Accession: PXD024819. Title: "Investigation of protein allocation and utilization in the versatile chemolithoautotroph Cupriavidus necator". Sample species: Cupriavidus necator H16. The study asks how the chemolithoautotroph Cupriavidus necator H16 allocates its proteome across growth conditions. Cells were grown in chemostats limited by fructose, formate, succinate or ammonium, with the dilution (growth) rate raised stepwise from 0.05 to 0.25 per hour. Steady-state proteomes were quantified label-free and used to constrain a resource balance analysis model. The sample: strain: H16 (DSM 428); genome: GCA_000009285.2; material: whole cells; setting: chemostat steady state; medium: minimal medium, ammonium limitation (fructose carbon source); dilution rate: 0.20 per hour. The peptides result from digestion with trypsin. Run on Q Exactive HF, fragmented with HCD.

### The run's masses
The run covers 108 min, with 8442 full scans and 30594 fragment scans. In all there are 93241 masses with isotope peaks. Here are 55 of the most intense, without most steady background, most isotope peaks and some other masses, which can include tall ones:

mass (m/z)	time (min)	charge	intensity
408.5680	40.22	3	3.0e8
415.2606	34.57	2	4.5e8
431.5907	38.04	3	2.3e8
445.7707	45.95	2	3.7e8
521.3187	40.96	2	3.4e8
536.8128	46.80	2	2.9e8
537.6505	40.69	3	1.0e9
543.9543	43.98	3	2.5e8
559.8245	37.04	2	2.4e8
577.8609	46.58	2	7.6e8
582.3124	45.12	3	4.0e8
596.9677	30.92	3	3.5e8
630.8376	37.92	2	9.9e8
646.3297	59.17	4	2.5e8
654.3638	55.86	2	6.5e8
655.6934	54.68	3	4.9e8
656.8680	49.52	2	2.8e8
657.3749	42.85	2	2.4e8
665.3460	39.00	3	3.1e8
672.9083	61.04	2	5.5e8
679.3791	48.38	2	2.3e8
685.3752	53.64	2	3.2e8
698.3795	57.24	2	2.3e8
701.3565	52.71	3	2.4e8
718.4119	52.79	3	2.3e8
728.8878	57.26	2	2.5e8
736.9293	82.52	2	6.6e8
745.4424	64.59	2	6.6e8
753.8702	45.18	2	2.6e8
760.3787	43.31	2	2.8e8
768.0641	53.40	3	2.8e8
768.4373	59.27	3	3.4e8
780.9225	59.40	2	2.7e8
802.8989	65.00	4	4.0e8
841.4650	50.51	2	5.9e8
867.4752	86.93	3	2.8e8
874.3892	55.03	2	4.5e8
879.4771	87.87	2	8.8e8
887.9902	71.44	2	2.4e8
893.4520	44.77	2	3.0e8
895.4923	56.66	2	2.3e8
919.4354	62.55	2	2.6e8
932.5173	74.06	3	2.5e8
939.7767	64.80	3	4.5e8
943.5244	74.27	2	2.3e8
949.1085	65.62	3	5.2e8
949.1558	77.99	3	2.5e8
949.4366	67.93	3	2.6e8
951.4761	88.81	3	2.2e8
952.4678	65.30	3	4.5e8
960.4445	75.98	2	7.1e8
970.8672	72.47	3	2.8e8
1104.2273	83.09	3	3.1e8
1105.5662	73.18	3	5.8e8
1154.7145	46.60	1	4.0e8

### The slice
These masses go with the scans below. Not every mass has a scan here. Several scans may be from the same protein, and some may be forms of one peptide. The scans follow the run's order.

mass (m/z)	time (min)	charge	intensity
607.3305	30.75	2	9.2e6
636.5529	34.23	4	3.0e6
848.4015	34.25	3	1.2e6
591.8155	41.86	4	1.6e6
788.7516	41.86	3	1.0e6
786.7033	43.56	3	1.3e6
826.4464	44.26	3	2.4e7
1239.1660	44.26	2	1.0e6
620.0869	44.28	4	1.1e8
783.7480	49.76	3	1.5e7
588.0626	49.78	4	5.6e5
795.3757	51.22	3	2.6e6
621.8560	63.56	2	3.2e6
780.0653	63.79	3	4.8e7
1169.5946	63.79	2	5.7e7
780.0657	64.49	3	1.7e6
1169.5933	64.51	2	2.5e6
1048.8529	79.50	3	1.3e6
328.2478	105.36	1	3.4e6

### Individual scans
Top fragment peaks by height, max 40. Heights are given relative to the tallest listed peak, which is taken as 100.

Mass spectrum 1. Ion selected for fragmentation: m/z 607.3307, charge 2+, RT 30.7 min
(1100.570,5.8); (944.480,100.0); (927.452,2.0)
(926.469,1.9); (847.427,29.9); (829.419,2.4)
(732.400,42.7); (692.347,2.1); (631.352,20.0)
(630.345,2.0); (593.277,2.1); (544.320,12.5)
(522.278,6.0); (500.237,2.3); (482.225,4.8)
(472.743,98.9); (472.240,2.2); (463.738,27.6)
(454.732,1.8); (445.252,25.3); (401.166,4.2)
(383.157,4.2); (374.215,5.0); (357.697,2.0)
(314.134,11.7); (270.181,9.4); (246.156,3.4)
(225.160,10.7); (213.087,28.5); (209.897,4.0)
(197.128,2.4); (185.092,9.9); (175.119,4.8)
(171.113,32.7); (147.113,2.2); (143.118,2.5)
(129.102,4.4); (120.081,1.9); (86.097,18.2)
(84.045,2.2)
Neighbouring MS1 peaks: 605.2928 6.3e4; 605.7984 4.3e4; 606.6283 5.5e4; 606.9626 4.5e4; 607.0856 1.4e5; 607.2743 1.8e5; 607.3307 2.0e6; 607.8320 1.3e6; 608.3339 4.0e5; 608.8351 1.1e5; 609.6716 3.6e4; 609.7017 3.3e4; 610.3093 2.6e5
Fragment assignments: 944.48 [y9] | 472.74 [y9^2+] | 732.40 [y7] | 171.11 [b2] | 847.43 [y8] | 213.09 [internal PD] | 463.74 [y9-18^2+] | 445.25 [y4] | 631.35 [y6] | 86.10 [imm L/I] | 544.32 [y5] | 314.13 [internal PDT] | 185.09 [internal PD-28] | 270.18 [b3] | 522.28 [y10^2+] | 1100.57 [y11] | 374.22 [y3] | 175.12 [y1] | 401.17 [internal PDTS] | 246.16 [y2] | 143.12 [a2] | 829.42 [y8-18] | 197.13 [internal VP] | 500.24 [internal PDTSV] | 84.05 [imm Q-17] | 927.45 [y9-17] | 357.70 [y7-18^2+] | 926.47 [y9-18]
Interpretation: IGVPDTSVAQAR (near certain)
Source protein: Succinate--CoA ligase [ADP-forming] subunit beta (sucC, Q0KE75)

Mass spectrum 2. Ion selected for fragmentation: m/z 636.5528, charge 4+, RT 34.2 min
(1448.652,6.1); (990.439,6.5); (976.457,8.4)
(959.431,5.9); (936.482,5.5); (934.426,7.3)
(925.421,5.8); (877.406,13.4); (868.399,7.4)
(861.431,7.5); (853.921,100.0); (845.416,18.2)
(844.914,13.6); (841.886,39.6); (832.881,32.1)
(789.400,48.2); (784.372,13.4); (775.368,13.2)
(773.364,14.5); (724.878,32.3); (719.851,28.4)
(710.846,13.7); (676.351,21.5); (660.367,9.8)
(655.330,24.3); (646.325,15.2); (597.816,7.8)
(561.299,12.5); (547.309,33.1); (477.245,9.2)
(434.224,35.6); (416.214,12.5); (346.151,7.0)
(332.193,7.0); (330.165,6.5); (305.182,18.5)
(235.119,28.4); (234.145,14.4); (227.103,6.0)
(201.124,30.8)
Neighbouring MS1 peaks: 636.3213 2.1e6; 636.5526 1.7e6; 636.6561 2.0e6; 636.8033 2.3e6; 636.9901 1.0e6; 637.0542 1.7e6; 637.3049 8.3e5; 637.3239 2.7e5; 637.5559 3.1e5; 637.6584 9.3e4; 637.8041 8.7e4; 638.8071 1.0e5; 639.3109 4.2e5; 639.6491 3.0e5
Fragment assignments: 841.89 [b14^2+] | 434.22 [y4] | 547.31 [y5] | 832.88 [b14-18^2+] | 235.12 [b2] | 719.85 [b12^2+] | 655.33 [b11^2+] | 676.35 [y6] | 305.18 [y3] | 646.33 [b11-18^2+] | 773.36 [y7-17] | 234.15 [y2] | 710.85 [b12-18^2+] | 784.37 [b13^2+] | 877.41 [b15^2+] | 775.37 [b13-18^2+] | 416.21 [y4-18] | 477.25 [b4] | 976.46 [y9] | 597.82 [b10^2+] | 861.43 [y8] | 868.40 [b15-18^2+] | 934.43 [b16^2+] | 346.15 [b3-18] | 330.17 [y6-17^2+] | 990.44 [b17-17^2+] | 227.10 [internal PE] | 959.43 [y9-17] | 925.42 [b16-18^2+]
Interpretation: HPEIVAYRDLDEEDANEIEASK (near certain)
Source protein: Succinate--CoA ligase [ADP-forming] subunit beta (sucC, Q0KE75)
Another precursor seems to contribute: SLEEGARVEFEVTQGQK (3+, m/z 636.32): 201.12 [b2] | 332.19 [y3] | 561.30 [y5] | 660.37 [y6] | 936.48 [y8]

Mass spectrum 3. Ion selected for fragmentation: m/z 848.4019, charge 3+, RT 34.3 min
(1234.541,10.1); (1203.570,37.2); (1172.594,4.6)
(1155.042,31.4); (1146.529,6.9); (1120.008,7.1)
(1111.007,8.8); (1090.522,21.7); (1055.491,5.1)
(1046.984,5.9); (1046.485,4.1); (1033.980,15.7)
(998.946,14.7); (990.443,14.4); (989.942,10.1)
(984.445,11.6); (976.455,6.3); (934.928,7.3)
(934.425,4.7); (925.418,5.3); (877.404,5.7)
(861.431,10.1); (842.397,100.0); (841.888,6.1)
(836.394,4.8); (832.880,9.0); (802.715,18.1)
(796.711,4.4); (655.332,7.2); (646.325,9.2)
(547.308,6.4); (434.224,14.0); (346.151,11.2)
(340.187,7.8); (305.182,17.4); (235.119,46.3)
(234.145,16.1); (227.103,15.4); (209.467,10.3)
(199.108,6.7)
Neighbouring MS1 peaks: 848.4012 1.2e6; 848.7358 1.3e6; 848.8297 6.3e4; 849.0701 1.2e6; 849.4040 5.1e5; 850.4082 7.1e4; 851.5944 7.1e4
The same neutral mass as scan 2, in a different charge state and at about the same time. Shared peaks include that scan's b15^2+, b16^2+, y2, y3, y4, y5, y8 and y9.
Fragment assignments: 842.40 [precursor-18^3+] | 235.12 [b2] | 1203.57 [y21^2+] | 1155.04 [y20^2+] | 1090.52 [y19^2+] | 802.72 [y21^3+] | 305.18 [y3] | 234.15 [y2] | 1033.98 [y18^2+] | 227.10 [internal PE] | 998.95 [b17^2+] | 990.44 [b17-17^2+] | 434.22 [y4] | 984.45 [y17^2+] | 346.15 [b3-18] | 989.94 [b17-18^2+] | 1234.54 [y11] | 861.43 [y8] | 646.33 [b11-18^2+] | 832.88 [b14-18^2+] | 1111.01 [b19-18^2+] | 340.19 [internal PEI] | 934.93 [b16^2+ iso1] | 655.33 [b11^2+] | 1120.01 [b19^2+] | 1146.53 [b20-18^2+] | 199.11 [internal PE-28] | 547.31 [y5] | 976.46 [y9] | 841.89 [b14^2+] | 1046.98 [b18-17^2+] | 877.40 [b15^2+] | 925.42 [b16-18^2+] | 1055.49 [b18^2+] | 934.43 [b16^2+] | 1046.49 [b18-18^2+]
Interpretation: HPEIVAYRDLDEEDANEIEASK (near certain)
Source protein: Succinate--CoA ligase [ADP-forming] subunit beta (sucC, Q0KE75)

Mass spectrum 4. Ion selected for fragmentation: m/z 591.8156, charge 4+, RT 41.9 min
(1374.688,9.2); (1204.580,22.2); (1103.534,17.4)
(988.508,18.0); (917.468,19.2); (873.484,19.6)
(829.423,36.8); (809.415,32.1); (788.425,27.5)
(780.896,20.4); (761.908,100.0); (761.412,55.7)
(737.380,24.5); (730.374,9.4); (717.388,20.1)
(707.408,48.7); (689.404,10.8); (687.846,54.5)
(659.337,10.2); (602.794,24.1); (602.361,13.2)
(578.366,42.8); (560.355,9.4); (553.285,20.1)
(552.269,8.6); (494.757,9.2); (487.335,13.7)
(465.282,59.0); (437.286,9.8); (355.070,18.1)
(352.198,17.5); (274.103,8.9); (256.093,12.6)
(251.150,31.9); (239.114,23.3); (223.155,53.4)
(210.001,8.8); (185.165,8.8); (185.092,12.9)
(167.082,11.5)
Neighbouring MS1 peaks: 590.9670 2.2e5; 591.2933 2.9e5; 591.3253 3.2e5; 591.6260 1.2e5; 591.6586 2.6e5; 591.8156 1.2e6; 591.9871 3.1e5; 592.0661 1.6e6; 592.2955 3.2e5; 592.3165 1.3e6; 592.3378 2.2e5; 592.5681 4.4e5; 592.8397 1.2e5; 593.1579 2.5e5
Fragment assignments: 465.28 [b4] | 687.85 [y13^2+] | 707.41 [b6] | 578.37 [b5] | 829.42 [y16^2+] | 788.43 [y7] | 737.38 [y14^2+] | 602.79 [y11^2+] | 239.11 [b2] | 1204.58 [y11] | 780.90 [y15^2+] | 553.29 [y16^3+] | 717.39 [y6] | 873.48 [b8-18] | 917.47 [y8] | 988.51 [y9] | 352.20 [b3] | 1103.53 [y10] | 487.34 [y4] | 602.36 [y5] | 185.09 [internal PS] | 167.08 [internal PS-18] | 689.40 [b6-18] | 659.34 [y12^2+] | 437.29 [a4] | 560.36 [b5-18] | 1374.69 [y13] | 494.76 [y9^2+] | 552.27 [y10^2+]
Interpretation: HTLIIEPSVGLTDAEADDIARK (near certain)
Source protein: Succinate--CoA ligase [ADP-forming] subunit beta (sucC, Q0KE75)

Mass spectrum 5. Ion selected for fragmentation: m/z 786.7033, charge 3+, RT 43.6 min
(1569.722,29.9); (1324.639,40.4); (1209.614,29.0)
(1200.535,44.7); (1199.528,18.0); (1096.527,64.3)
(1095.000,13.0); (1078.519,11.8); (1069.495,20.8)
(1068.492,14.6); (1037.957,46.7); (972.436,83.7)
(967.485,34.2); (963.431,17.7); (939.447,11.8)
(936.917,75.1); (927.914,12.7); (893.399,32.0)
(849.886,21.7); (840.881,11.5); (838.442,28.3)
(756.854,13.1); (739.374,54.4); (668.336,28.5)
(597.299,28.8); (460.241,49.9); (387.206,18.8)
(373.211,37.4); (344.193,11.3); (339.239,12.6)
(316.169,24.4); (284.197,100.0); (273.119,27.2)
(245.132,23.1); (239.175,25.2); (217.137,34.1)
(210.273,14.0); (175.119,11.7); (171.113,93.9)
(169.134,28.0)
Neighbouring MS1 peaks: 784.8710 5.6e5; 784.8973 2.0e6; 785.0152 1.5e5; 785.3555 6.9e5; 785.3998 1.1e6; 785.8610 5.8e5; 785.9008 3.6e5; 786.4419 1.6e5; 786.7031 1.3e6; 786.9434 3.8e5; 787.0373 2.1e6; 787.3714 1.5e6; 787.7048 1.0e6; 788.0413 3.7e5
Fragment assignments: 284.20 [b3] | 171.11 [b2] | 972.44 [y19^2+] | 936.92 [y18^2+] | 1096.53 [y10] | 739.37 [y7] | 460.24 [y4] | 1037.96 [y20^2+] | 1324.64 [y12] | 373.21 [y3] | 967.49 [y9] | 217.14 [internal LM-28] | 893.40 [y17^2+] | 1569.72 [y15] | 1209.61 [y11] | 597.30 [y5] | 668.34 [y6] | 838.44 [y8] | 316.17 [internal ALM] | 245.13 [internal LM] | 849.89 [y16^2+] | 387.21 [internal ALMA] | 963.43 [y19-18^2+] | 756.85 [y14^2+] | 927.91 [y18-18^2+] | 1078.52 [y10-18] | 840.88 [y16-18^2+]
Interpretation: VALMASSEGGMDIEEVAAHSPEK (near certain)
Source protein: Succinate--CoA ligase [ADP-forming] subunit beta (sucC, Q0KE75)

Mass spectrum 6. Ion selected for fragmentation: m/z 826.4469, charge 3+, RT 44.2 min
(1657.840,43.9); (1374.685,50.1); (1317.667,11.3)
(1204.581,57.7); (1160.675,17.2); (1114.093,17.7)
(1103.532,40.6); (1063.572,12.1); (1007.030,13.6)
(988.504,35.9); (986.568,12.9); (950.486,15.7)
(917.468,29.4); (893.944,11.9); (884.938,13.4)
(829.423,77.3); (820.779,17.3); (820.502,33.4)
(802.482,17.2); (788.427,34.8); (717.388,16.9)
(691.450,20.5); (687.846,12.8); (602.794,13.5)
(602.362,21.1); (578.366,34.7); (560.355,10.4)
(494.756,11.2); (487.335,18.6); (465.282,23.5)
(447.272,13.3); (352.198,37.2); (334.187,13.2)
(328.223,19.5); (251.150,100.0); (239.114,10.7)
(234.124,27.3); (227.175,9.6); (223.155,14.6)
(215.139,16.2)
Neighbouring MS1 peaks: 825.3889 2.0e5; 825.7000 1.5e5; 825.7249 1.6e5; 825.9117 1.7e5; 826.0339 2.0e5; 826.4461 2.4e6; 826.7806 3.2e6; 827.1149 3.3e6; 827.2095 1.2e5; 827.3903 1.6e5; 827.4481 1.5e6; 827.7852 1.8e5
Compared with scan 4, the neutral mass is about 113.09 Da heavier. The peaks in common include that scan's y9, y9^2+, y10, y11, y11^2+, y13, y13^2+ and y16^2+. Moved by the same mass: that scan's b2 to 352.20 (b3 here), b3 to 465.28 (b4 here), b4 to 578.37 (b5 here), b5 to 691.45 (b6 here).
Fragment assignments: 251.15 [b2] | 829.42 [y16^2+] | 1204.58 [y11] | 1374.69 [y13] | 1657.84 [y16] | 1103.53 [y10] | 352.20 [b3] | 988.50 [y9] | 788.43 [y7] | 578.37 [b5] | 917.47 [y8] | 465.28 [b4] | 602.36 [y5] | 691.45 [b6] | 328.22 [internal TLI] | 487.34 [y4] | 1114.09 [y21^2+] | 1160.68 [b11] | 802.48 [b7-18] | 717.39 [y6] | 215.14 [internal TL] | 950.49 [y18^2+] | 223.16 [a2] | 1007.03 [y19^2+] | 602.79 [y11^2+] | 884.94 [y17-18^2+] | 447.27 [b4-18] | 334.19 [b3-18] | 986.57 [b9-18] | 687.85 [y13^2+] | 1063.57 [y20^2+] | 893.94 [y17^2+] | 1317.67 [y12] | 494.76 [y9^2+] | 239.11 [internal HT] | 560.36 [b5-18] | 227.18 [internal LI]
Interpretation: IHTLIIEPSVGLTDAEADDIARK (near certain)
Source protein: Succinate--CoA ligase [ADP-forming] subunit beta (sucC, Q0KE75)

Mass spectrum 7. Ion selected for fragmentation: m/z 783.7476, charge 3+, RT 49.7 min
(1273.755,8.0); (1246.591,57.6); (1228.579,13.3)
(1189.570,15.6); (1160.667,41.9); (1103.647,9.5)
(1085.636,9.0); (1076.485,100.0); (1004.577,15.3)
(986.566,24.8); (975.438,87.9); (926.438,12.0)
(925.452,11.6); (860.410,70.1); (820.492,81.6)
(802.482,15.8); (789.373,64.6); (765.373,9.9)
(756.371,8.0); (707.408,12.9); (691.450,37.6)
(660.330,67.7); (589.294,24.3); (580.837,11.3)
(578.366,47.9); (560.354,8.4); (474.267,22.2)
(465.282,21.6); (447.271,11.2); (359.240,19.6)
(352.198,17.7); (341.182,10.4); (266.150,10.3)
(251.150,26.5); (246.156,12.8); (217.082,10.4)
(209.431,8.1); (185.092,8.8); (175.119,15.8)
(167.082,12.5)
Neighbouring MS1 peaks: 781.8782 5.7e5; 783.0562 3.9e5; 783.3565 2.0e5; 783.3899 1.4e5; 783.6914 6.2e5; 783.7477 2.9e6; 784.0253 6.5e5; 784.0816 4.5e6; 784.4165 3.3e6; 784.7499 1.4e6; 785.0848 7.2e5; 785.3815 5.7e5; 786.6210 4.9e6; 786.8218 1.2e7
Compared with scan 6, the neutral mass is about 128.10 Da lighter. The peaks in common include that scan's b2, b3, b4, b5, b6 and b11. Shifted by that mass: scan 6's y4 to 359.24 (y3 here), y5 to 474.27 (y4 here), y6 to 589.29 (y5 here), y7 to 660.33 (y6 here), y8 to 789.37 (y7 here).
Fragment assignments: 1076.49 [y10] | 975.44 [y9] | 820.49 [b7] | 860.41 [y8] | 660.33 [y6] | 789.37 [y7] | 1246.59 [y12] | 578.37 [b5] | 1160.67 [b11] | 691.45 [b6] | 251.15 [b2] | 986.57 [b9-18] | 589.29 [y5] | 474.27 [y4] | 465.28 [b4] | 359.24 [y3] | 352.20 [b3] | 175.12 [y1] | 802.48 [b7-18] | 1189.57 [y11] | 1004.58 [b9] | 1228.58 [y12-18] | 246.16 [y2] | 167.08 [internal PS-18] | 580.84 [b11^2+] | 447.27 [b4-18] | 341.18 [internal PSVG] | 217.08 [internal TD] | 765.37 [y15^2+] | 1103.65 [b10] | 1085.64 [b10-18] | 185.09 [internal PS] | 560.35 [b5-18] | 1273.76 [b12] | 756.37 [y15-18^2+]
Interpretation: IHTLIIEPSVGLTDAEADDIAR (near certain)
Source protein: Succinate--CoA ligase [ADP-forming] subunit beta (sucC, Q0KE75)

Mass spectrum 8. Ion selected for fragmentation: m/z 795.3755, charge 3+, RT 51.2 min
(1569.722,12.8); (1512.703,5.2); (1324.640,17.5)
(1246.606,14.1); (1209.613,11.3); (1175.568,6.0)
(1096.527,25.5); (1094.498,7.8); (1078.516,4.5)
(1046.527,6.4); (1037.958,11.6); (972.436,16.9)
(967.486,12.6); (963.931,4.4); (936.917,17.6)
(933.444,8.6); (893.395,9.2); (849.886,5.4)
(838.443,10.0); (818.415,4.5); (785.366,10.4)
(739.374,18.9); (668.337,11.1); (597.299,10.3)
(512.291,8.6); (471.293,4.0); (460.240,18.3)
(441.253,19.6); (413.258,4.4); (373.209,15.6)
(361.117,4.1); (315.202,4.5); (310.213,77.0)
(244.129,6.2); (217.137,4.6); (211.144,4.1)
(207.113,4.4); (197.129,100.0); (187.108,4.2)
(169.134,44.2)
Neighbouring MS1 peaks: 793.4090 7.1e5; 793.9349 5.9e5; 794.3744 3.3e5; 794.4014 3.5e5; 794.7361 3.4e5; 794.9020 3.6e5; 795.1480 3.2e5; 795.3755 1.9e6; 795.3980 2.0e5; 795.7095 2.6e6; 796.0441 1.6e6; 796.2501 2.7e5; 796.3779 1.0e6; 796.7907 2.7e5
Compared with scan 5, this peptide measures about 26.02 Da heavier. The peaks in common include scan 5's y11, y12, y15, y16^2+, y17^2+, y18^2+, y19^2+ and y20^2+. Shifted by that mass: scan 5's b2 to 197.13, b3 to 310.21.
Fragment assignments: 197.13 [b2] | 310.21 [b3] | 169.13 [a2] | 1096.53 [y10] | 441.25 [b4] | 739.37 [y7] | 460.24 [y4] | 936.92 [y18^2+] | 1324.64 [y12] | 972.44 [y19^2+] | 373.21 [y3] | 1569.72 [y15] | 967.49 [y9] | 1037.96 [y20^2+] | 1209.61 [y11] | 668.34 [y6] | 785.37 [y15^2+] | 597.30 [y5] | 838.44 [y8] | 893.40 [y17^2+] | 512.29 [b5] | 1094.50 [y21^2+] | 849.89 [y16^2+] | 1512.70 [y14] | 1078.52 [y10-18] | 963.93 [y19-17^2+] | 413.26 [a4] | 187.11 [y3^2+] | 361.12 [internal GGMD]
Interpretation: [+26.0157]-VALMASSEGGMDIEEVAAHSPEK (very likely)
Source protein: Succinate--CoA ligase [ADP-forming] subunit beta (sucC, Q0KE75)

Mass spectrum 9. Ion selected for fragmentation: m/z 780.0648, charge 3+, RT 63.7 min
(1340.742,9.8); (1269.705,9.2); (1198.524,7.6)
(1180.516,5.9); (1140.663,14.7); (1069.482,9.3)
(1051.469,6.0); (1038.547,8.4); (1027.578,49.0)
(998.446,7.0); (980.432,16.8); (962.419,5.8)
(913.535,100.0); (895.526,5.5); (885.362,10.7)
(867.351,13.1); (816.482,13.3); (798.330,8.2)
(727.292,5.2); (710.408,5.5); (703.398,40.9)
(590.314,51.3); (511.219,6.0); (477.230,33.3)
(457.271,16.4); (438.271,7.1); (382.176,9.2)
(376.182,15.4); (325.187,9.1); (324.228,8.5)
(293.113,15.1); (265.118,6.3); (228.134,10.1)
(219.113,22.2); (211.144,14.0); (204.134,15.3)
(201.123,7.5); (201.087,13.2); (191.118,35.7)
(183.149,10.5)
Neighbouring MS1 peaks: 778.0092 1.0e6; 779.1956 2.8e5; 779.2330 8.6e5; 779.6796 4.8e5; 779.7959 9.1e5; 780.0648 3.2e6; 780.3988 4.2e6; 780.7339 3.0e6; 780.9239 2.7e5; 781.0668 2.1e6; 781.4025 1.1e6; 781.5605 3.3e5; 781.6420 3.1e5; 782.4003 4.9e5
Fragment assignments: 913.54 [y9] | 590.31 [y6] | 1027.58 [y10] | 703.40 [y7] | 191.12 [a2] | 477.23 [y5] | 219.11 [b2] | 980.43 [b9-18] | 457.27 [y9^2+] | 376.18 [y4] | 204.13 [y2] | 293.11 [internal YE] | 1140.66 [y11] | 211.14 [internal PL] | 816.48 [y8] | 201.09 [internal AE] | 867.35 [b8-18] | 885.36 [b8] | 183.15 [internal PL-28] | 228.13 [internal IN] | 1340.74 [y13] | 1069.48 [b10] | 382.18 [b3] | 1269.71 [y12] | 325.19 [internal INP] | 324.23 [internal PLI] | 798.33 [b7] | 1198.52 [b11] | 201.12 [internal SL] | 438.27 [internal INPL] | 998.45 [b9] | 265.12 [internal YE-28] | 1051.47 [b10-18] | 511.22 [b4] | 1180.52 [b11-18] | 895.53 [y9-18] | 727.29 [b6]
Interpretation: AFYETDASLAEINPLILTGDGK (near certain)
Source protein: Succinate--CoA ligase [ADP-forming] subunit beta (sucC, Q0KE75)

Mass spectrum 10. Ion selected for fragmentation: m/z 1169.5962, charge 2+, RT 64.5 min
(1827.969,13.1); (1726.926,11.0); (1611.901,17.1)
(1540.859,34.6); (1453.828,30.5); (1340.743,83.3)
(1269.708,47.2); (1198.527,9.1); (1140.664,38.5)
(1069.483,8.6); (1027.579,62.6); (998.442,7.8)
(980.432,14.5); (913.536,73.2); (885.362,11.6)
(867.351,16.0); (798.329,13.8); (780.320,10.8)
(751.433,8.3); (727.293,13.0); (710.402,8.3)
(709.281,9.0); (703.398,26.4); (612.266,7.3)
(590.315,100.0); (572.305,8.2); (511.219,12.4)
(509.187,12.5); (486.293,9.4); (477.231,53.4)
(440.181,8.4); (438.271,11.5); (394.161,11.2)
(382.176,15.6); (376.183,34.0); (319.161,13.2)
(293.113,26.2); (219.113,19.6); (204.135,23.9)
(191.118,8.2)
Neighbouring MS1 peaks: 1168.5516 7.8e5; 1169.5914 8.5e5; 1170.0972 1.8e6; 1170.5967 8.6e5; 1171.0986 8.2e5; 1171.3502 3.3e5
Same neutral mass as scan 9, at another charge. Shared peaks include scan 9's y5, y6, y7, y9, y10, y11, y12 and y13.
Fragment assignments: 590.32 [y6] | 1340.74 [y13] | 913.54 [y9] | 1027.58 [y10] | 477.23 [y5] | 1269.71 [y12] | 1140.66 [y11] | 1540.86 [y15] | 376.18 [y4] | 1453.83 [y14] | 703.40 [y7] | 293.11 [internal YE] | 204.14 [y2] | 219.11 [b2] | 1611.90 [y16] | 867.35 [b8-18] | 382.18 [b3] | 980.43 [b9-18] | 798.33 [b7] | 319.16 [y3] | 1827.97 [y18] | 727.29 [b6] | 509.19 [internal YETD] | 511.22 [b4] | 885.36 [b8] | 438.27 [internal INPL] | 394.16 [internal YET] | 1726.93 [y17] | 780.32 [b7-18] | 1198.53 [b11] | 709.28 [b6-18] | 1069.48 [b10] | 440.18 [internal FYE] | 191.12 [a2] | 572.31 [y6-18] | 998.44 [b9] | 612.27 [b5]
Interpretation: AFYETDASLAEINPLILTGDGK (near certain)
Source protein: Succinate--CoA ligase [ADP-forming] subunit beta (sucC, Q0KE75)

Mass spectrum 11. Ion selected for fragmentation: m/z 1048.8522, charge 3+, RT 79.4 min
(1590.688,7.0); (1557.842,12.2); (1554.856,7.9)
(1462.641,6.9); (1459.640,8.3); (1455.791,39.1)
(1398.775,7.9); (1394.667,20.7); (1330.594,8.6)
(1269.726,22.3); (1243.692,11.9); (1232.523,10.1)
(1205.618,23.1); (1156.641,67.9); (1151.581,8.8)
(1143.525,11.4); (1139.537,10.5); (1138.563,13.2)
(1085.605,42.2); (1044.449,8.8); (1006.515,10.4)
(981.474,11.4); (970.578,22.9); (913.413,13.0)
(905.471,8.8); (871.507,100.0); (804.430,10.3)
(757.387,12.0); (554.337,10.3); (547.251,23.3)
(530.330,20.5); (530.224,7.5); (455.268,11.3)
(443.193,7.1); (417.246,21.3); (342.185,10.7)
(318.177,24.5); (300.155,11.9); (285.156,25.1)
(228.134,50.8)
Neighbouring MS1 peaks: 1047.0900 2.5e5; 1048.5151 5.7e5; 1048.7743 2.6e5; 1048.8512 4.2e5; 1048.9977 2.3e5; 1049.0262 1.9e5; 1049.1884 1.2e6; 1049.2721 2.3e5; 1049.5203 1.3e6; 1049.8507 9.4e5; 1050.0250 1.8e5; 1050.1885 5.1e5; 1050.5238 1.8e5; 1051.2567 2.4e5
Fragment assignments: 981.47 [y9] | 905.47 [b8-18] | 1151.58 [y11]
Interpretation: FDLAYISLDGNIGC[+57.0215]LVNGAGLAMATMDTIK (toss-up)
Source protein: Succinate--CoA ligase [ADP-forming] subunit beta (sucC, Q0KE75), if the peptide is right

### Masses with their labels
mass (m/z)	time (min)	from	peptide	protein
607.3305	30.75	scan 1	IGVPDTSVAQAR	sucC
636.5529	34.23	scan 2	HPEIVAYRDLDEEDANEIEASK	sucC
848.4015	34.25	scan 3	HPEIVAYRDLDEEDANEIEASK	sucC
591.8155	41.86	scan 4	HTLIIEPSVGLTDAEADDIARK	sucC
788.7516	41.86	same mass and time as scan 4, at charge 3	HTLIIEPSVGLTDAEADDIARK	sucC
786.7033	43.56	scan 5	VALMASSEGGMDIEEVAAHSPEK	sucC
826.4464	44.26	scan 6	IHTLIIEPSVGLTDAEADDIARK	sucC
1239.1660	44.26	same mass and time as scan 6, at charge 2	IHTLIIEPSVGLTDAEADDIARK	sucC
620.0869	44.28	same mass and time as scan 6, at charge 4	IHTLIIEPSVGLTDAEADDIARK	sucC
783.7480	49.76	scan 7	IHTLIIEPSVGLTDAEADDIAR	sucC
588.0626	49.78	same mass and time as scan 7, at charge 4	IHTLIIEPSVGLTDAEADDIAR	sucC
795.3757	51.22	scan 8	[+26.0157]-VALMASSEGGMDIEEVAAHSPEK	sucC
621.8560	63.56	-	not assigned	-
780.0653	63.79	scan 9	AFYETDASLAEINPLILTGDGK	sucC
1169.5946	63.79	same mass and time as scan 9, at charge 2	AFYETDASLAEINPLILTGDGK	sucC
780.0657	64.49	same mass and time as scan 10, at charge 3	AFYETDASLAEINPLILTGDGK	sucC
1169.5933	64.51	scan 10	AFYETDASLAEINPLILTGDGK	sucC
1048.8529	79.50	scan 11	FDLAYISLDGNIGC[+57.0215]LVNGAGLAMATMDTIK (only a guess)	sucC, if the peptide is right
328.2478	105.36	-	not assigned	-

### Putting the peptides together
- Scans 1, 2, 3, 4, 5, 6, 7, 8, 9 and 10: 7 peptides of Succinate--CoA ligase [ADP-forming] subunit beta (sucC, Q0KE75). These scans cover residues 121-178, 187-208 and 226-247 of its 388 residues. Scan 11 may belong here too.